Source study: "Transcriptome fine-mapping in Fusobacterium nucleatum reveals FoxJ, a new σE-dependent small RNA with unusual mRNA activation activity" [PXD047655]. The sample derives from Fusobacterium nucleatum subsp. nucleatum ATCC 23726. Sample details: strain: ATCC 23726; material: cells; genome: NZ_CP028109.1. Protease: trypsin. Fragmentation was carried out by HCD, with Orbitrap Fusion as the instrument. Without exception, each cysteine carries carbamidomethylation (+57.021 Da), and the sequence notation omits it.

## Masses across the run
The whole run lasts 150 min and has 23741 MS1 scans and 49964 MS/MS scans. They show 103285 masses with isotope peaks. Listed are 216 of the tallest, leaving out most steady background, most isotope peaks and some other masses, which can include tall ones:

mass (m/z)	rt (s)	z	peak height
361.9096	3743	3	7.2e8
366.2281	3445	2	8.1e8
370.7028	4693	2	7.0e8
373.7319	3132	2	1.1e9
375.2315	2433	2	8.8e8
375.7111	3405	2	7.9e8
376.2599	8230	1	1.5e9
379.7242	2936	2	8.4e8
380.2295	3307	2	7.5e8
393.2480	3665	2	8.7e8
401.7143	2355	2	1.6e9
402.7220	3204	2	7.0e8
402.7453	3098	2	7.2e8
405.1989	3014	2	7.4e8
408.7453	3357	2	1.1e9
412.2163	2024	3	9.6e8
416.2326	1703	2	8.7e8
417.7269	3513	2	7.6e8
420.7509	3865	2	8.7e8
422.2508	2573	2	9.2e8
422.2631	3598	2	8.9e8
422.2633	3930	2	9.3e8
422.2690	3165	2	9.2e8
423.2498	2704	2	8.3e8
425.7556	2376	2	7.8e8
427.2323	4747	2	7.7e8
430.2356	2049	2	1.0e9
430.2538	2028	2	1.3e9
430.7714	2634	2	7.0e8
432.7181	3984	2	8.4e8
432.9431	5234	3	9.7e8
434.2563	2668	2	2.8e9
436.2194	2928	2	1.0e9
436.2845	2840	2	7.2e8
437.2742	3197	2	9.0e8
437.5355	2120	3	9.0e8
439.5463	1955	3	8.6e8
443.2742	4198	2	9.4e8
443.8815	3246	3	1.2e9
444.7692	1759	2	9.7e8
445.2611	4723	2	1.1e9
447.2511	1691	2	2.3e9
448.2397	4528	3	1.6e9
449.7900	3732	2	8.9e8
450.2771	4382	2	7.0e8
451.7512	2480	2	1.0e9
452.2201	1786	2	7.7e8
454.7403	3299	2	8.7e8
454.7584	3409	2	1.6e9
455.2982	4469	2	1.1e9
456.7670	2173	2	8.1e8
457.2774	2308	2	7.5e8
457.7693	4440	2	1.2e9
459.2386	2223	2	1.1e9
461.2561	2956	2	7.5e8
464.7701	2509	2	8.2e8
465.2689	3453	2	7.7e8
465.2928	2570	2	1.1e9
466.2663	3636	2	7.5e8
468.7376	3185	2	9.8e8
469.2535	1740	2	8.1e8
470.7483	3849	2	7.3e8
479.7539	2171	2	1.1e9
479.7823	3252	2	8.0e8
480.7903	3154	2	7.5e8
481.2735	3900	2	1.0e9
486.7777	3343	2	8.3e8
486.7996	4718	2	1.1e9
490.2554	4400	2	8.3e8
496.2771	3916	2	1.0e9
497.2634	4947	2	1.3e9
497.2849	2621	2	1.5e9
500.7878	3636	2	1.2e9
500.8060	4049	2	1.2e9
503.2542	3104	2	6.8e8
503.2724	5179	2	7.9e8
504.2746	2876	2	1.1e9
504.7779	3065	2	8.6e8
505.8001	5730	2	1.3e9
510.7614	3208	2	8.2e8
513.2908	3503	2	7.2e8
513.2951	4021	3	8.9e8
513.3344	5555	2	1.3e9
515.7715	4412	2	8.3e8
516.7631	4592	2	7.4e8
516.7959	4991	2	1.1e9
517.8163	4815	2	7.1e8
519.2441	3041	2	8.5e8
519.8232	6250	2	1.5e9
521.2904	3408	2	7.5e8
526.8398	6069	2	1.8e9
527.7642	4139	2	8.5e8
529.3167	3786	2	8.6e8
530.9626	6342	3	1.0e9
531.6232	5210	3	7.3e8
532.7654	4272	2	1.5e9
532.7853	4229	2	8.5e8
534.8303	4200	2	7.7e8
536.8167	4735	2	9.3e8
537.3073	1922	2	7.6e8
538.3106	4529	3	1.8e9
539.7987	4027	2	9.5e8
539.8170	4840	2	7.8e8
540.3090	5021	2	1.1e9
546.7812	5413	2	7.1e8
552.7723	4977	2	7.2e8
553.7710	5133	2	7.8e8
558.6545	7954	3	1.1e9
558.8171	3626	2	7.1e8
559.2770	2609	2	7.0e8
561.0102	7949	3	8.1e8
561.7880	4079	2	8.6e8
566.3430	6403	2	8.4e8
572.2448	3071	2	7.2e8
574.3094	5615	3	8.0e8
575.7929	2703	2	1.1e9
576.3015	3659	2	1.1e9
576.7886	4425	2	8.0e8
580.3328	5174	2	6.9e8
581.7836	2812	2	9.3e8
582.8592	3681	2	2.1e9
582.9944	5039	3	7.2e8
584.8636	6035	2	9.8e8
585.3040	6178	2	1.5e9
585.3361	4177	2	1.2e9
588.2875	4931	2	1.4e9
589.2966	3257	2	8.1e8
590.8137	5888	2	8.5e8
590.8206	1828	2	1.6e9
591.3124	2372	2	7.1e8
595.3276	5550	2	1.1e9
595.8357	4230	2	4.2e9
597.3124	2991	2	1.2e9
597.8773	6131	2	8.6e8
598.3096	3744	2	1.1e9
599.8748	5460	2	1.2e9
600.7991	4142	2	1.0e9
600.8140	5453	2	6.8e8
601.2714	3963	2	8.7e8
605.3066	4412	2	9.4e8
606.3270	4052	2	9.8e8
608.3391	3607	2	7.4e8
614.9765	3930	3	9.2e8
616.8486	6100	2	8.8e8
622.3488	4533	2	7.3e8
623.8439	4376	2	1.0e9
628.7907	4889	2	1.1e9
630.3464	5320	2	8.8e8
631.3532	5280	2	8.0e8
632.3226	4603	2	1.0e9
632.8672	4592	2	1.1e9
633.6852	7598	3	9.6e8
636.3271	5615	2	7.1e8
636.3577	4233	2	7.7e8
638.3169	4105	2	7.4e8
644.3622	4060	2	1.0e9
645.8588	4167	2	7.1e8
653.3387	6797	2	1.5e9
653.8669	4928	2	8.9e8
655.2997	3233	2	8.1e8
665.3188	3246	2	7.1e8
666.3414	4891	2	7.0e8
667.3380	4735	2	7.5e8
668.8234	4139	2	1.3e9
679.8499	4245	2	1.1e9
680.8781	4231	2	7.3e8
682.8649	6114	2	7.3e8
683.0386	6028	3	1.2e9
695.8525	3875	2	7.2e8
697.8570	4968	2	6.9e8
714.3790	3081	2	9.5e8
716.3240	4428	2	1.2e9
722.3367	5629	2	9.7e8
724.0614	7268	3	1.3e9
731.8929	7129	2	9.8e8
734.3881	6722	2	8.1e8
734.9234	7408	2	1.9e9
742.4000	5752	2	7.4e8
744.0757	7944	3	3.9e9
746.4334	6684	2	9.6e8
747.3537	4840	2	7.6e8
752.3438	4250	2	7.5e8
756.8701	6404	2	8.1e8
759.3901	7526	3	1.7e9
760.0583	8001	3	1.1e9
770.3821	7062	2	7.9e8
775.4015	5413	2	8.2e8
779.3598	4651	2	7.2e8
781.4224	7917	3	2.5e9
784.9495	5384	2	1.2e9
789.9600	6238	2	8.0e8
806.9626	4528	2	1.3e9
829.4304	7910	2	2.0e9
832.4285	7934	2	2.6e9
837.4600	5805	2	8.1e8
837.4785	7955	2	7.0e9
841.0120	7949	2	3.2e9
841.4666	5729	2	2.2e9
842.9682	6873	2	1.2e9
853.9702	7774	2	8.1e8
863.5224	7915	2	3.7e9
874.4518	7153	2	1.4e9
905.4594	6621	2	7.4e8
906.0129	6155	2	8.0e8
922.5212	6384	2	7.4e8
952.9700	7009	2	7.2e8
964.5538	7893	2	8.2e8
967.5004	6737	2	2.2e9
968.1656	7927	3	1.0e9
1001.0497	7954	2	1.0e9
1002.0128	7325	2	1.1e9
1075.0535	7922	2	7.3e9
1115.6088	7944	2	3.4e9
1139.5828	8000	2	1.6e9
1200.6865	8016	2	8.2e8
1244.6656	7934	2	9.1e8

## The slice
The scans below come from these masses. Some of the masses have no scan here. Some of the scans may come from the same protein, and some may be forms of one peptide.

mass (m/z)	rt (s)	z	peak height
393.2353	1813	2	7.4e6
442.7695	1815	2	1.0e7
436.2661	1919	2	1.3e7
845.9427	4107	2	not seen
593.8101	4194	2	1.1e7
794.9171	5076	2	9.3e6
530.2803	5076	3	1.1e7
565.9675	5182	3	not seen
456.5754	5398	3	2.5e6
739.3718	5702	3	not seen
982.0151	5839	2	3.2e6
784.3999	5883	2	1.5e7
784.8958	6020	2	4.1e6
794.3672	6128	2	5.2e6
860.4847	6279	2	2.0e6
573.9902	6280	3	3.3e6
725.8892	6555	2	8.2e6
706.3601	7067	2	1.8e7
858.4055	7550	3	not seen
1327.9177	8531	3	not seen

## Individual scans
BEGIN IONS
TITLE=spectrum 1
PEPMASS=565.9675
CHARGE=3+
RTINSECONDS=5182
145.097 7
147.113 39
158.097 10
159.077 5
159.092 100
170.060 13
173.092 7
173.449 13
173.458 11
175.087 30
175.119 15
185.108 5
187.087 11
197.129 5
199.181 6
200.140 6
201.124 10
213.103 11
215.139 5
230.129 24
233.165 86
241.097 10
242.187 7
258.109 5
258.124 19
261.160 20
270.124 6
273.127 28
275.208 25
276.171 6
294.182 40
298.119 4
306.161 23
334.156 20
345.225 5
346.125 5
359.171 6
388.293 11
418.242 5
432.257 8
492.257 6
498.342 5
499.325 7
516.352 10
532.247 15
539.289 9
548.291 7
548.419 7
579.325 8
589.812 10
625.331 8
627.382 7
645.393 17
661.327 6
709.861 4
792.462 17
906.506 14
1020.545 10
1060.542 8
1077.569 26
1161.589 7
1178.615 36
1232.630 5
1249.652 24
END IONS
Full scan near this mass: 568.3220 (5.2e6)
Call: IFWATGNNFEQLKK (near certain, 99%)
Protein: UDP-N-acetylglucosamine--N-acetylmuramyl-(pentapeptide) pyrophosphoryl-undecaprenol N-acetylglucosamine transferase (murG, Q8R5N5)
Matched peaks: 147.113 y1+, 275.208 y2+, 388.293 y3+, 516.352 y4+, 645.393 y5+, 792.462 y6+, 906.506 y7+, 1020.545 y8+, 1077.569 y9+, 539.289 y9++, 1178.615 y10+, 589.812 y10++, 1249.652 y11+, 625.331 y11++, 261.160 b2+, 498.342 y4-H2O+, 499.325 y4-NH3+, 627.382 y5-H2O+, 1060.542 y9-NH3+, 1161.589 y10-NH3+, 1232.630 y11-NH3+, 709.861 y12-NH3++, 233.165 a2+, 145.097 internal-AT-CO, 159.077 internal-TG, 173.092 internal-AT, 230.129 internal-WA-CO, 242.187 internal-LK, 258.109 internal-EQ, 258.124 internal-WA, 306.161 internal-FW-CO, 334.156 internal-FW, 359.171 internal-WAT, 159.092 immonium W

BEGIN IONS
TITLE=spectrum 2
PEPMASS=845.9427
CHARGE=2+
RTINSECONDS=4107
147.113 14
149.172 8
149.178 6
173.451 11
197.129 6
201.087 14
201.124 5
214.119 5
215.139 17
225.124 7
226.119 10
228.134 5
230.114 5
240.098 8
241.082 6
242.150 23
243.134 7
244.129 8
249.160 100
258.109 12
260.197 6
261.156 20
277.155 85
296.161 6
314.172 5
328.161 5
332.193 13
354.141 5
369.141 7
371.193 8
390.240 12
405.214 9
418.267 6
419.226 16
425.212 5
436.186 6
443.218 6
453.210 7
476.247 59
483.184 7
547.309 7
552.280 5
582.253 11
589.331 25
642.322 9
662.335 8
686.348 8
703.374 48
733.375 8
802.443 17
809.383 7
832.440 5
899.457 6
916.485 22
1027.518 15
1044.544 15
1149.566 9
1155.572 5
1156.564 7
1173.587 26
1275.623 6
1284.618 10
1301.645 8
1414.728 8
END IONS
Call: IYLQEQNVNIGSANK (near certain, 99%)
Protein: UDP-N-acetylglucosamine--N-acetylmuramyl-(pentapeptide) pyrophosphoryl-undecaprenol N-acetylglucosamine transferase (murG, Q8R5N5)
Matched peaks: 147.113 y1+, 261.156 y2+, 332.193 y3+, 419.226 y4+, 476.247 y5+, 589.331 y6+, 703.374 y7+, 802.443 y8+, 916.485 y9+, 1044.544 y10+, 1173.587 y11+, 1301.645 y12+, 1414.728 y13+, 277.155 b2+, 390.240 b3+, 244.129 y2-NH3+, 686.348 y7-NH3+, 899.457 y9-NH3+, 1027.518 y10-NH3+, 1155.572 y11-H2O+, 1156.564 y11-NH3+, 1284.618 y12-NH3+, 642.322 y12-H2O++, 249.160 a2+, 214.119 internal-NV, 228.134 internal-NI, 230.114 internal-QE-CO, 240.098 internal-QE-H2O, 242.150 internal-LQ, 258.109 internal-QE, 328.161 internal-NVN, 371.193 internal-LQE, 405.214 internal-YLQ

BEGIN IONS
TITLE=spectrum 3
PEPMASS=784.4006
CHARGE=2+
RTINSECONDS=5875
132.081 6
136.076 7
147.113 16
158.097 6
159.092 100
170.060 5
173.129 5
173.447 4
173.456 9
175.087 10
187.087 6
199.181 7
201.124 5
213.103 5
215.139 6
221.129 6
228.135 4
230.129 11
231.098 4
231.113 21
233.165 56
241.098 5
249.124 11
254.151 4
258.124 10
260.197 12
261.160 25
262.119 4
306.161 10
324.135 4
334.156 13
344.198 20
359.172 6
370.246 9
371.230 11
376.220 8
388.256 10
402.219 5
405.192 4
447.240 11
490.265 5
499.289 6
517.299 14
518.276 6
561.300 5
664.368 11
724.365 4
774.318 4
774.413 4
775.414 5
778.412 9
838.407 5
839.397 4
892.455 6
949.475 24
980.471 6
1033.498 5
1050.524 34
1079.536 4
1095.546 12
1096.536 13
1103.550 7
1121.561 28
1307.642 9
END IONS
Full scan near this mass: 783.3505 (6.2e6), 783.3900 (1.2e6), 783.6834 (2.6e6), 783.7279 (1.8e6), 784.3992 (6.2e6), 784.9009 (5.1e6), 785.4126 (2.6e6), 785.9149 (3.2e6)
Relative to scan 1, this peptide measures about 128.09 Da lighter. Shared peaks include scan 1's b2+ and y1+. Moved by the same mass: that scan's y3+ to 260.197 (y2+ here), y4+ to 388.256 (y3+ here), y5+ to 517.299 (y4+ here), y6+ to 664.368 (y5+ here), y7+ to 778.412 (y6+ here).
Call: IFWATGNNFEQLK (near certain, 99%)
Protein: UDP-N-acetylglucosamine--N-acetylmuramyl-(pentapeptide) pyrophosphoryl-undecaprenol N-acetylglucosamine transferase (murG, Q8R5N5)
Matched peaks: 147.113 y1+, 260.197 y2+, 388.256 y3+, 517.299 y4+, 664.368 y5+, 778.412 y6+, 892.455 y7+, 949.475 y8+, 1050.524 y9+, 1121.561 y10+, 1307.642 y11+, 261.160 b2+, 447.240 b3+, 518.276 b4+, 370.246 y3-H2O+, 371.230 y3-NH3+, 499.289 y4-H2O+, 1103.550 y10-H2O+, 1033.498 b9-H2O+, 233.165 a2+, 230.129 internal-WA-CO, 258.124 internal-WA, 262.119 internal-NF, 306.161 internal-FW-CO, 334.156 internal-FW, 359.172 internal-WAT, 405.192 internal-FWA, 159.092 immonium W

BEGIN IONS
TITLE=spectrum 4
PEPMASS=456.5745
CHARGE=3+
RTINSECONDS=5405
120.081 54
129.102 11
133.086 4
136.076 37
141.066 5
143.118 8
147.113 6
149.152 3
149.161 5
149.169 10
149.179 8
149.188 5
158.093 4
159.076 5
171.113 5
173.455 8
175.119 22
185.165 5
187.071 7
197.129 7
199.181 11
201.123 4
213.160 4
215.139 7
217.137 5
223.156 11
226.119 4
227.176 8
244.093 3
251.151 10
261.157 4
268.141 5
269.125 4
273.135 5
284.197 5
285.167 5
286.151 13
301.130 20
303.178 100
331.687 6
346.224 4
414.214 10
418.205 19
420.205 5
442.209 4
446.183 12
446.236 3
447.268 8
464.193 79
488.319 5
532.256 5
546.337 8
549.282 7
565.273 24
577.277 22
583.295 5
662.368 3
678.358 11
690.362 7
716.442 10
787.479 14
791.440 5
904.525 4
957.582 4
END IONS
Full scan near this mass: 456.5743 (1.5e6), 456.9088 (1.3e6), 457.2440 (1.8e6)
Call: YYHIILFDQR (near certain, 98%)
Protein: Proline iminopeptidase (pip, D5RBI7)
Matched peaks: 175.119 y1+, 303.178 y2+, 418.205 y3+, 565.273 y4+, 678.358 y5+, 791.440 y6+, 904.525 y7+, 464.193 b3+, 577.277 b4+, 690.362 b5+, 158.093 y1-NH3+, 285.167 y2-H2O+, 286.151 y2-NH3+, 446.183 b3-H2O+, 549.282 a4+, 662.368 a5+, 199.181 internal-II-CO, 223.156 internal-HI-CO, 227.176 internal-II, 244.093 internal-DQ, 251.151 internal-HI, 273.135 internal-YH-CO, 301.130 internal-YH, 414.214 internal-YHI, 120.081 immonium F, 136.076 immonium Y

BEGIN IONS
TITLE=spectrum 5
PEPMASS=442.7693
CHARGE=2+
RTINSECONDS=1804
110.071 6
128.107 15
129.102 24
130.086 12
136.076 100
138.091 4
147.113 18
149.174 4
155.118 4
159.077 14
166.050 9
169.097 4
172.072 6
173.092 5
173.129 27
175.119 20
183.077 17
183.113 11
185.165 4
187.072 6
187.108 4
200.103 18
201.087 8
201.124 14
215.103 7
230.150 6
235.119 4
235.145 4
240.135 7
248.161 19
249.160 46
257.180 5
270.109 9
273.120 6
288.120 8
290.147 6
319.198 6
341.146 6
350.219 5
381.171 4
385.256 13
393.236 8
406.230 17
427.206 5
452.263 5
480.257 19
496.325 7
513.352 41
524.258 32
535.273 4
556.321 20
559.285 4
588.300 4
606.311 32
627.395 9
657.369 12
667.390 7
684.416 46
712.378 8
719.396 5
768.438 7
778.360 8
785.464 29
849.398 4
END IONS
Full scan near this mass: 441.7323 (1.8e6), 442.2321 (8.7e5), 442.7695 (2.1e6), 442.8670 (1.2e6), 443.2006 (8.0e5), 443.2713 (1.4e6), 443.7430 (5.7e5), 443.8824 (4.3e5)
Call: VTGNPLRK (near certain, 99%)
Protein: UDP-N-acetylglucosamine--N-acetylmuramyl-(pentapeptide) pyrophosphoryl-undecaprenol N-acetylglucosamine transferase (murG, Q8R5N5)
Matched peaks: 147.113 y1+, 513.352 y4+, 257.180 y4++, 627.395 y5+, 684.416 y6+, 785.464 y7+, 393.236 y7++, 201.124 b2+, 129.102 y1-H2O+, 130.086 y1-NH3+, 496.325 y4-NH3+, 667.390 y6-NH3+, 768.438 y7-NH3+, 183.113 b2-H2O+, 240.135 b3-H2O+, 173.129 a2+, 230.150 a3+, 273.120 internal-TGN
Probable co-eluting peptide: YIAESATK [z=2] - 248.161 y2+, 319.198 y3+, 406.230 y4+, 535.273 y5+, 606.311 y6+, 719.396 y7+

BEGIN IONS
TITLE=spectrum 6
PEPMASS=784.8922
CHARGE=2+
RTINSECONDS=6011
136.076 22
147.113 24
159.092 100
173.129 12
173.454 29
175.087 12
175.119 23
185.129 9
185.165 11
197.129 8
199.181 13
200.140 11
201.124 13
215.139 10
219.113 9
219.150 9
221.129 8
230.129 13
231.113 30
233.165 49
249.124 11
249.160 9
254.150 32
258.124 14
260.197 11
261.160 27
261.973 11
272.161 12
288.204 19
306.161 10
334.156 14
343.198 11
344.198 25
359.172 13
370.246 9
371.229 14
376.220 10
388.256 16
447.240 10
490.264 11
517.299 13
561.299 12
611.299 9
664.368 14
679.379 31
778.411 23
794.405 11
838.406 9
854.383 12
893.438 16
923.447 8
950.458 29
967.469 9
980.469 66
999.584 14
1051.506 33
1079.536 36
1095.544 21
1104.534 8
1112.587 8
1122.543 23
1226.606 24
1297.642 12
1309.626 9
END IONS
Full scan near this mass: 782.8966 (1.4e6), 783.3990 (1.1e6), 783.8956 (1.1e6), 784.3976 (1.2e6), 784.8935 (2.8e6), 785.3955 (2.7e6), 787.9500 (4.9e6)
Relative to scan 3, this peptide measures about 0.98 Da heavier. Recurring here: scan 3's b2+, b3+, y1+, y2+, y3+, y4+, y5+ and y6+. Moved by the same mass: that scan's y7+ to 893.438, y8+ to 950.458, y9+ to 1051.506, y10+ to 1122.543.
Call: IFWATGN(deam)NFEQLK (very likely, 95%)
Protein: UDP-N-acetylglucosamine--N-acetylmuramyl-(pentapeptide) pyrophosphoryl-undecaprenol N-acetylglucosamine transferase (murG, Q8R5N5)
Matched peaks: 147.113 y1+, 260.197 y2+, 388.256 y3+, 517.299 y4+, 664.368 y5+, 778.411 y6+, 893.438 y7+, 950.458 y8+, 1051.506 y9+, 1122.543 y10+, 261.160 b2+, 447.240 b3+, 370.246 y3-H2O+, 371.229 y3-NH3+, 1104.534 y10-H2O+, 233.165 a2+, 359.172 internal-WAT, 159.092 immonium W

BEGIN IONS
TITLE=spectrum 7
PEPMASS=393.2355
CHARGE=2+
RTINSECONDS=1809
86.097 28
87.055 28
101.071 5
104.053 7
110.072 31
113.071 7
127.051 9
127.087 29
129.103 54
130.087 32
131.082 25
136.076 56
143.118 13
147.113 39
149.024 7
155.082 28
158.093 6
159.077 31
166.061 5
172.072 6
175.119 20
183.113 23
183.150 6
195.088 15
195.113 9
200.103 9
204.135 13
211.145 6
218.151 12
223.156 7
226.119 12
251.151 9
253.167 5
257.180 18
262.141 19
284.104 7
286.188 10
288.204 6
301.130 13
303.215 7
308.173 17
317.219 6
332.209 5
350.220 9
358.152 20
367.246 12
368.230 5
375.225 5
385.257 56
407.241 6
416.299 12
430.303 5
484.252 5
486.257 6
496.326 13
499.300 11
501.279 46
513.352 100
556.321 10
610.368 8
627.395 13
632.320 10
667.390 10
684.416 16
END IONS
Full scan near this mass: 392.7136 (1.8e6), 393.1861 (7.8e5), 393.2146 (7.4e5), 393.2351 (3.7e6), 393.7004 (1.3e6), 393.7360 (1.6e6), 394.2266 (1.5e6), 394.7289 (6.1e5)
Against scan 5, this peptide measures about 99.07 Da lighter. The two peak together, so the shorter may have broken off the longer in the ion source. The peaks in common include that scan's y1+, y4+, y4++, y5+ and y6+.
Call: TGNPLRK (near certain, 99%)
Protein: UDP-N-acetylglucosamine--N-acetylmuramyl-(pentapeptide) pyrophosphoryl-undecaprenol N-acetylglucosamine transferase (murG, Q8R5N5)
Matched peaks: 147.113 y1+, 303.215 y2+, 416.299 y3+, 513.352 y4+, 257.180 y4++, 627.395 y5+, 684.416 y6+, 159.077 b2+, 129.103 y1-H2O+, 130.087 y1-NH3+, 286.188 y2-NH3+, 496.326 y4-NH3+, 610.368 y5-NH3+, 667.390 y6-NH3+, 131.082 a2+, 367.246 internal-PLR, 86.097 immonium L/I, 87.055 immonium N

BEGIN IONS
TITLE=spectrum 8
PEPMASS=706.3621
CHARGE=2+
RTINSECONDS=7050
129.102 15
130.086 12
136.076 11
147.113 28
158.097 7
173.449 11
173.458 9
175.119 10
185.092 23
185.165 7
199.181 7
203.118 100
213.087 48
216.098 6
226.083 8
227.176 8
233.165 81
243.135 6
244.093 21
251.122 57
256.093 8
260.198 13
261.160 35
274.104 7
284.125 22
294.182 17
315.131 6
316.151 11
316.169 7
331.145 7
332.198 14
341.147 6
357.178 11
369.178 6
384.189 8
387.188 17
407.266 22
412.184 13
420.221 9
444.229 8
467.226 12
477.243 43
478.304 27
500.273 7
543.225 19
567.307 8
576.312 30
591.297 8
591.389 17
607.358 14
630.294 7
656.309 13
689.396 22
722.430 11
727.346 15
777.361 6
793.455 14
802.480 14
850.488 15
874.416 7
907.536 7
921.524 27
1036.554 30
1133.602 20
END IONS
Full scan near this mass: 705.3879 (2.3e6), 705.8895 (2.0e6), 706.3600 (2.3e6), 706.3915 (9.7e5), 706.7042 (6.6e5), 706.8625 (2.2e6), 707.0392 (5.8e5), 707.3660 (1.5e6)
Call: FMPDAGAMIAFIK (near certain, 99%)
Protein: Putative HAD hydrolase, TIGR01457 family (HMPREF0397_0435, D5RB50)
Matched peaks: 147.113 y1+, 260.198 y2+, 407.266 y3+, 478.304 y4+, 591.389 y5+, 722.430 y6+, 850.488 y8+, 921.524 y9+, 1036.554 y10+, 1133.602 y11+, 567.307 y11++, 129.102 y1-H2O+, 130.086 y1-NH3+, 251.122 a2+, 244.093 internal-DAG, 284.125 internal-PDA, 315.131 internal-DAGA, 316.169 internal-AMI, 331.145 internal-AGAM, 332.198 internal-IAF, 341.147 internal-PDAG, 412.184 internal-PDAGA, 543.225 internal-PDAGAM

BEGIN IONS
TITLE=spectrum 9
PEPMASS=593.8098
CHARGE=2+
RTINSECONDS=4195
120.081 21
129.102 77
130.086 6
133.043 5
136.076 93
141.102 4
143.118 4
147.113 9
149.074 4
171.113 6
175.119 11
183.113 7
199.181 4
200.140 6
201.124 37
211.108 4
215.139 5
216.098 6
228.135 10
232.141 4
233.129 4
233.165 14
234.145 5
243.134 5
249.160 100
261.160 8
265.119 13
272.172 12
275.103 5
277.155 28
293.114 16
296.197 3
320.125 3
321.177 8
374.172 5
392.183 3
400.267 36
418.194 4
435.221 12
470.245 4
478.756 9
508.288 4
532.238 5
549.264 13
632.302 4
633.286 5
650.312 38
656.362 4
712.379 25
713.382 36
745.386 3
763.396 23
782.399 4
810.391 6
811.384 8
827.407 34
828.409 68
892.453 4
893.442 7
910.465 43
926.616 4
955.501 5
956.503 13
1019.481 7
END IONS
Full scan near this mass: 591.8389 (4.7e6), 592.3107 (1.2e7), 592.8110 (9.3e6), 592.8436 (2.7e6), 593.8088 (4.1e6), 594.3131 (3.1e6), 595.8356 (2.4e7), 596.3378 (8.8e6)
Call: YIFLTNNSSK (near certain, 99%)
Protein: Putative HAD hydrolase, TIGR01457 family (HMPREF0397_0435, D5RB50)
Matched peaks: 147.113 y1+, 234.145 y2+, 321.177 y3+, 435.221 y4+, 549.264 y5+, 650.312 y6+, 763.396 y7+, 910.465 y8+, 277.155 b2+, 129.102 y1-H2O+, 130.086 y1-NH3+, 418.194 y4-NH3+, 532.238 y5-NH3+, 632.302 y6-H2O+, 633.286 y6-NH3+, 745.386 y7-H2O+, 892.453 y8-H2O+, 893.442 y8-NH3+, 249.160 a2+, 215.139 internal-LT, 216.098 internal-TN, 233.165 internal-IF-CO, 261.160 internal-IF, 120.081 immonium F, 136.076 immonium Y

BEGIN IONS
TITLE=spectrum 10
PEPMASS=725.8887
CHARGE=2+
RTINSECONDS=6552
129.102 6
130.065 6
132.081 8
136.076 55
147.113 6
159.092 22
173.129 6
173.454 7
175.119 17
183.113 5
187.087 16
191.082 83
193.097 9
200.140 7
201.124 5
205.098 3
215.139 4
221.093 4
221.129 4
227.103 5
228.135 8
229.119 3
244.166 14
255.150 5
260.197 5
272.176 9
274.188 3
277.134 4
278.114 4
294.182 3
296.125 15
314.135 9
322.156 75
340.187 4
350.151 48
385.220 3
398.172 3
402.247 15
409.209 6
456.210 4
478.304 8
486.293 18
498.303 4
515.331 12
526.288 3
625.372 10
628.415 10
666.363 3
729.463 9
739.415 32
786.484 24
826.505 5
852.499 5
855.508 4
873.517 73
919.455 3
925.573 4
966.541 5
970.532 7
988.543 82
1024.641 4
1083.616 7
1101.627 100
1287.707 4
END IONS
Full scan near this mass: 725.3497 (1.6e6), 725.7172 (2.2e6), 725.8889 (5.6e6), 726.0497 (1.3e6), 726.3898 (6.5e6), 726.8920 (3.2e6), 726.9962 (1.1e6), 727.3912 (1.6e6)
Call: YWLDSGTLLGAVR (near certain, 99%)
Protein: LICD family protein (HMPREF0397_0425, D5RB40)
Matched peaks: 175.119 y1+, 274.188 y2+, 402.247 y4+, 515.331 y5+, 628.415 y6+, 729.463 y7+, 786.484 y8+, 873.517 y9+, 988.543 y10+, 1101.627 y11+, 1287.707 y12+, 350.151 b2+, 385.220 y4-NH3+, 498.303 y5-NH3+, 855.508 y9-H2O+, 970.532 y10-H2O+, 1083.616 y11-H2O+, 322.156 a2+, 201.124 internal-LD-CO, 215.139 internal-TL, 228.135 internal-GAV, 229.119 internal-LD, 136.076 immonium Y, 159.092 immonium W
Probable co-eluting peptide: DPTIVVGGILPEIK [z=2] - 147.113 y1+, 260.197 y2+, 314.135 b3+, 486.293 y4+, 526.288 b5+, 826.505 y8+, 925.573 y9+, 1024.641 y10+

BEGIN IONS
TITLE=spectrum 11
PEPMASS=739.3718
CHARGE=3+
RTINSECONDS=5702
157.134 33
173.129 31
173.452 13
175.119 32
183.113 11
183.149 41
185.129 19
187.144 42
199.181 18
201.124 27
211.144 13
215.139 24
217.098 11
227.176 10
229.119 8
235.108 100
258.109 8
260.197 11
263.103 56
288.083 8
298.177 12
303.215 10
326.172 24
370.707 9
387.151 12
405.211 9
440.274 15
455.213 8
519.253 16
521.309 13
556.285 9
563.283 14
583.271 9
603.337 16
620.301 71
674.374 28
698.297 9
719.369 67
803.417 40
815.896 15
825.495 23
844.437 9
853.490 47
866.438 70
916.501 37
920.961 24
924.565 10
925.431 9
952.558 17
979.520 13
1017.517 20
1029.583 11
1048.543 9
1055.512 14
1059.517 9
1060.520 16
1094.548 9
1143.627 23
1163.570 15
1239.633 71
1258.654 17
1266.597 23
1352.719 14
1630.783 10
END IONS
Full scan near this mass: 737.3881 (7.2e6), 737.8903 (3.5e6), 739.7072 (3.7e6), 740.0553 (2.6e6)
Call: DFIPIDEQDNLLEAYHKR (near certain, 99%)
Protein: Proline iminopeptidase (pip, D5RBI7)
Matched peaks: 175.119 y1+, 303.215 y2+, 440.274 y3+, 603.337 y4+, 674.374 y5+, 803.417 y6+, 916.501 y7+, 1029.583 y8+, 1143.627 y9+, 1258.654 y10+, 1630.783 y13+, 815.896 y13++, 920.961 y15++, 263.103 b2+, 235.108 a2+, 326.172 internal-PID, 455.213 internal-PIDE, 583.271 internal-PIDEQ, 698.297 internal-PIDEQD

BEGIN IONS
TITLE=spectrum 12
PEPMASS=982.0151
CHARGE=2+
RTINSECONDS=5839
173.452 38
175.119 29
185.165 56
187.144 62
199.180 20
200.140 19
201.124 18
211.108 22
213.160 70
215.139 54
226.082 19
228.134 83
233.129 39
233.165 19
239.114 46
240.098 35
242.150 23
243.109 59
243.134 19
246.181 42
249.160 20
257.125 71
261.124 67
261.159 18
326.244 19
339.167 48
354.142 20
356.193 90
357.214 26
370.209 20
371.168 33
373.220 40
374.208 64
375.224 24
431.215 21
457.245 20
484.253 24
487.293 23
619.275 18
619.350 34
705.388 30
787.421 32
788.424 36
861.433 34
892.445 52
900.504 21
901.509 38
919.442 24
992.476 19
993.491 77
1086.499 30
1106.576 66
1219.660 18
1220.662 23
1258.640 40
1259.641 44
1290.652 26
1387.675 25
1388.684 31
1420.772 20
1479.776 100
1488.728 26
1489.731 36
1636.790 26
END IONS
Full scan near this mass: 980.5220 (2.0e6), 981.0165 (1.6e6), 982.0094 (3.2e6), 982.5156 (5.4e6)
Call: INQQPYILTGTDMIEVK (near certain, 99%)
Protein: Efflux ABC transporter, permease protein (HMPREF0397_0848, D5RCB3)
Matched peaks: 246.181 y2+, 375.224 y3+, 619.350 y5+, 892.445 y8+, 993.491 y9+, 1106.576 y10+, 1219.660 y11+, 1479.776 y13+, 228.134 b2+, 356.193 b3+, 484.253 b4+, 357.214 y3-H2O+, 211.108 b2-NH3+, 339.167 b3-NH3+, 200.140 a2+, 371.168 internal-NQQ, 374.208 internal-PYI, 487.293 internal-PYIL, 1220.662 y11+ 13C

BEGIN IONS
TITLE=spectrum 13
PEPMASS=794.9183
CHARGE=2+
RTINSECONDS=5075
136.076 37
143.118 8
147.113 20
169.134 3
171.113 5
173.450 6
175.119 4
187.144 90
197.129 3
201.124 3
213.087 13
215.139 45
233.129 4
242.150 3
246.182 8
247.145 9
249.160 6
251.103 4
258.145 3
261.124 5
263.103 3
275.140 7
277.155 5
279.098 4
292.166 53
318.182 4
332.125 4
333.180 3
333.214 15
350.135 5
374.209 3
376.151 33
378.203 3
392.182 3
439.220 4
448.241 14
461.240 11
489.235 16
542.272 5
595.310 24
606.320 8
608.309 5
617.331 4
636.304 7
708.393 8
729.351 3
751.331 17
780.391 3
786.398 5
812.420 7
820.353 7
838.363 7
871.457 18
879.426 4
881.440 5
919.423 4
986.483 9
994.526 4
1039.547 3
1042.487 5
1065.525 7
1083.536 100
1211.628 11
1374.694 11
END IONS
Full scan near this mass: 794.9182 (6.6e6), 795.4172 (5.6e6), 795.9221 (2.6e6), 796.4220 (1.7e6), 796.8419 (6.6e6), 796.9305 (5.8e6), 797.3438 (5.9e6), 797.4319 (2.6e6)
Call: TIYKPDYIFDSVK (near certain, 99%)
Protein: Putative HAD hydrolase, TIGR01457 family (HMPREF0397_0435, D5RB50)
Matched peaks: 147.113 y1+, 246.182 y2+, 333.214 y3+, 448.241 y4+, 595.310 y5+, 708.393 y6+, 871.457 y7+, 986.483 y8+, 1083.536 y9+, 542.272 y9++, 1211.628 y10+, 606.320 y10++, 1374.694 y11+, 215.139 b2+, 378.203 b3+, 881.440 b7+, 994.526 b8+, 1065.525 y9-H2O+, 197.129 b2-H2O+, 187.144 a2+, 786.398 precursor-NH3++, 213.087 internal-PD, 249.160 internal-IY-CO, 251.103 internal-DY-CO, 263.103 internal-FD, 277.155 internal-IY, 279.098 internal-DY, 292.166 internal-YK, 332.125 internal-FDS-H2O, 350.135 internal-FDS, 376.151 internal-PDY, 392.182 internal-DYI, 489.235 internal-PDYI, 636.304 internal-PDYIF, 751.331 internal-PDYIFD, 136.076 immonium Y

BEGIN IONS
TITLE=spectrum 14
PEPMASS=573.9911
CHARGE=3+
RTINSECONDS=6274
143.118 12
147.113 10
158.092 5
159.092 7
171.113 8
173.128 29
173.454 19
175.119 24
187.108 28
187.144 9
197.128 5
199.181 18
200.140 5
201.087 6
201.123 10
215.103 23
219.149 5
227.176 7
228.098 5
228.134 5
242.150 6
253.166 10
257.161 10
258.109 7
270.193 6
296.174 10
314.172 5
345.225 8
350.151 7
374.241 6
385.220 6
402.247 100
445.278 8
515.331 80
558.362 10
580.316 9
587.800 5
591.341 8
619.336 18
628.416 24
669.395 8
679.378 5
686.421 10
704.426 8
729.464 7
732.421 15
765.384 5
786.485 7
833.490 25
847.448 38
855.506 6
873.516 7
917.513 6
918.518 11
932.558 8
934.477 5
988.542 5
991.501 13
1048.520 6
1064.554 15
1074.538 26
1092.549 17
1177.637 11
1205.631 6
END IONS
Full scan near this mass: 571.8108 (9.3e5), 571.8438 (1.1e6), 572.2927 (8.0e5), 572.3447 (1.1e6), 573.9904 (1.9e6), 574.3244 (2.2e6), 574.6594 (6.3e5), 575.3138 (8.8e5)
Against scan 10, this peptide measures about 269.19 Da heavier. Recurring here: scan 10's y1+, y4+, y5+, y6+, y7+, y8+, y9+ and y10+. Moved by the same mass: that scan's b2+ to 619.336 (b4+ here).
Call: IRYWLDSGTLLGAVR (near certain, 99%)
Protein: LICD family protein (HMPREF0397_0425, D5RB40)
Matched peaks: 175.119 y1+, 345.225 y3+, 402.247 y4+, 515.331 y5+, 628.416 y6+, 729.464 y7+, 786.485 y8+, 873.516 y9+, 988.542 y10+, 270.193 b2+, 619.336 b4+, 732.421 b5+, 847.448 b6+, 934.477 b7+, 991.501 b8+, 1092.549 b9+, 1205.631 b10+, 158.092 y1-NH3+, 257.161 y2-NH3+, 385.220 y4-NH3+, 855.506 y9-H2O+, 253.166 b2-NH3+, 1074.538 b9-H2O+, 591.341 a4+, 704.426 a5+, 1064.554 a9+, 1177.637 a10+, 143.118 internal-LG-CO, 171.113 internal-LG, 199.181 internal-LL-CO, 227.176 internal-LL, 228.134 internal-GAV, 242.150 internal-LGA, 350.151 internal-YW, 159.092 immonium W

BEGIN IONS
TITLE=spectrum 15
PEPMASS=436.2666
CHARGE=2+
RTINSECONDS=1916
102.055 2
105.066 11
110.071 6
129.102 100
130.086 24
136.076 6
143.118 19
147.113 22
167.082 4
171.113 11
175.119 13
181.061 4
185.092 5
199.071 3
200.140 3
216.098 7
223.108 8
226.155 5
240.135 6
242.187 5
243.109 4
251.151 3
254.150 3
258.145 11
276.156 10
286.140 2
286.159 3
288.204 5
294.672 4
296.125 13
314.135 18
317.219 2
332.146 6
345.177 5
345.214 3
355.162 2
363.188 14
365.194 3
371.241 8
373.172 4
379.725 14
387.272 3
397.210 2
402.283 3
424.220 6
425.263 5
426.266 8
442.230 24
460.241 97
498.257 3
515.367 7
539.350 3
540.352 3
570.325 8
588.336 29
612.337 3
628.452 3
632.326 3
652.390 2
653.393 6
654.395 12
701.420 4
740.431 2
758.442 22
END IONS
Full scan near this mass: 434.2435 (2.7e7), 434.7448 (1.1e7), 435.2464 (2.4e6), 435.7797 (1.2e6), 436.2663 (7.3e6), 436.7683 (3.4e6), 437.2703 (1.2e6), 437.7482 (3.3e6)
Call: LGIKPSEK (near certain, 99%)
Protein: UDP-N-acetylglucosamine--N-acetylmuramyl-(pentapeptide) pyrophosphoryl-undecaprenol N-acetylglucosamine transferase (murG, Q8R5N5)
Matched peaks: 147.113 y1+, 276.156 y2+, 363.188 y3+, 460.241 y4+, 588.336 y5+, 294.672 y5++, 701.420 y6+, 758.442 y7+, 379.725 y7++, 171.113 b2+, 129.102 y1-H2O+, 130.086 y1-NH3+, 258.145 y2-H2O+, 345.177 y3-H2O+, 442.230 y4-H2O+, 570.325 y5-H2O+, 286.159 y5-NH3++, 740.431 y7-H2O+, 143.118 a2+, 167.082 internal-PS-H2O, 185.092 internal-PS, 226.155 internal-KP, 242.187 internal-IK, 296.125 internal-PSE-H2O, 314.135 internal-PSE, 102.055 immonium E

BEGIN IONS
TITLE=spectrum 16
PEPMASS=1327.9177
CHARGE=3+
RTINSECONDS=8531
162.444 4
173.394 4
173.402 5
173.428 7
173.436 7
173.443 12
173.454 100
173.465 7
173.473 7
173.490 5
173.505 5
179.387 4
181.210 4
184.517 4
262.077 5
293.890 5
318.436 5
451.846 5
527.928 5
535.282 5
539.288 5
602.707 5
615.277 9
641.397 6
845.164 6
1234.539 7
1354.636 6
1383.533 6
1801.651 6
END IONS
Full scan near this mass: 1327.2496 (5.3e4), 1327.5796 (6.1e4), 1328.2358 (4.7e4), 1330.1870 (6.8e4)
Call: unidentified

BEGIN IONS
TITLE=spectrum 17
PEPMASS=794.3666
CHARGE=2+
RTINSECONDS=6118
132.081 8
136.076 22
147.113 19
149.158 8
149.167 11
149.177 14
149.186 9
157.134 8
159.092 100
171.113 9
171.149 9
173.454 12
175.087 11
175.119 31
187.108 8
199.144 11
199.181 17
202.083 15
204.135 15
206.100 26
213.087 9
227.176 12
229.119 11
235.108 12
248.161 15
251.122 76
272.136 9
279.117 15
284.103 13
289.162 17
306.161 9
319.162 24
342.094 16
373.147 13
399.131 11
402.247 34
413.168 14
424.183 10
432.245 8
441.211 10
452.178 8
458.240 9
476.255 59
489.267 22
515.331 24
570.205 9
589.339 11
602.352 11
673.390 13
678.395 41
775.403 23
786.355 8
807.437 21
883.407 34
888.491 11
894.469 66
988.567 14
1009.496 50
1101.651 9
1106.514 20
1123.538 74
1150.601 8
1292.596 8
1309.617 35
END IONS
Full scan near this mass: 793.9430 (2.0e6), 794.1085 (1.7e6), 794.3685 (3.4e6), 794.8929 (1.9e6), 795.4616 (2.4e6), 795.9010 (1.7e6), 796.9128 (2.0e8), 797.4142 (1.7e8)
Call: MFWNDSEYILNR (near certain, 99%)
Protein: Proline iminopeptidase (pip, D5RBI7)
Matched peaks: 175.119 y1+, 289.162 y2+, 402.247 y3+, 515.331 y4+, 678.395 y5+, 807.437 y6+, 894.469 y7+, 1009.496 y8+, 1123.538 y9+, 1309.617 y10+, 279.117 b2+, 272.136 y2-NH3+, 1106.514 y9-NH3+, 1292.596 y10-NH3+, 251.122 a2+, 199.181 internal-IL-CO, 227.176 internal-IL, 136.076 immonium Y, 159.092 immonium W

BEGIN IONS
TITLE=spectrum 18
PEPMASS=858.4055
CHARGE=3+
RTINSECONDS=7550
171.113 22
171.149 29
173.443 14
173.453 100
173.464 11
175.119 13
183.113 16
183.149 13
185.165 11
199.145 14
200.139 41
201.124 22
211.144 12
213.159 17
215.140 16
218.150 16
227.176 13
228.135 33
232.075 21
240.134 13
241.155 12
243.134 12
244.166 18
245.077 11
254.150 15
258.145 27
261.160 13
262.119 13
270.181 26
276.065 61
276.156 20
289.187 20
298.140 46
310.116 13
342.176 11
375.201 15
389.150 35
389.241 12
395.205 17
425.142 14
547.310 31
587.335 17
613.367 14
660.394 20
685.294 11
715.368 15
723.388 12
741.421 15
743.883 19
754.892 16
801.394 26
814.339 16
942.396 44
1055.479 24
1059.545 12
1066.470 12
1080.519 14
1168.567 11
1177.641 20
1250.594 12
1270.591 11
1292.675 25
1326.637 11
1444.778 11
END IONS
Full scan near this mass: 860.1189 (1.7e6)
Call: no reliable match

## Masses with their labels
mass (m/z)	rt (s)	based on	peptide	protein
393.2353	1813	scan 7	TGNPLRK	murG
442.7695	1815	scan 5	VTGNPLRK	murG
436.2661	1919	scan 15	LGIKPSEK	murG
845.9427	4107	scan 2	IYLQEQNVNIGSANK	murG
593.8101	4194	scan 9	YIFLTNNSSK	Putative HAD hydrolase, TIGR01457 family (D5RB50)
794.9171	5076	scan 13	TIYKPDYIFDSVK	Putative HAD hydrolase, TIGR01457 family (D5RB50)
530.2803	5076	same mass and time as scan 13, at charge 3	TIYKPDYIFDSVK	Putative HAD hydrolase, TIGR01457 family (D5RB50)
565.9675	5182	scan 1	IFWATGNNFEQLKK	murG
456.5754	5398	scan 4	YYHIILFDQR	pip
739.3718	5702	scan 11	DFIPIDEQDNLLEAYHKR	pip
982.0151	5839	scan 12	INQQPYILTGTDMIEVK	Efflux ABC transporter, permease protein (D5RCB3)
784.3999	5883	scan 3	IFWATGNNFEQLK	murG
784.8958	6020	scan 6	IFWATGN(deam)NFEQLK	murG
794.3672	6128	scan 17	MFWNDSEYILNR	pip
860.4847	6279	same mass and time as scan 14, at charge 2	IRYWLDSGTLLGAVR	LICD family protein (D5RB40)
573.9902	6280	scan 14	IRYWLDSGTLLGAVR	LICD family protein (D5RB40)
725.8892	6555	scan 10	YWLDSGTLLGAVR	LICD family protein (D5RB40)
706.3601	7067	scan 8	FMPDAGAMIAFIK	Putative HAD hydrolase, TIGR01457 family (D5RB50)
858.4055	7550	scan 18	no label	-
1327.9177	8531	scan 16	no label	-

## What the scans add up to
- Scans 1, 2, 3, 5, 6, 7 and 15: 6 peptides of UDP-N-acetylglucosamine--N-acetylmuramyl-(pentapeptide) pyrophosphoryl-undecaprenol N-acetylglucosamine transferase (murG, Q8R5N5). These scans cover residues 114-128, 158-165, 179-186 and 219-232 of its 357 residues.
- Scans 4, 11 and 17: 3 peptides of Proline iminopeptidase (pip, D5RBI7). These scans cover residues 40-49, 144-161 and 216-227 of its 297 residues.
- Scans 8, 9 and 13: 3 peptides of Putative HAD hydrolase, TIGR01457 family (HMPREF0397_0435, D5RB50). These scans cover residues 53-62, 175-187 and 256-268 of its 275 residues.
- Scans 10 and 14: 2 peptides of LICD family protein (HMPREF0397_0425, D5RB40). These scans cover residues 34-48 of its 265 residues.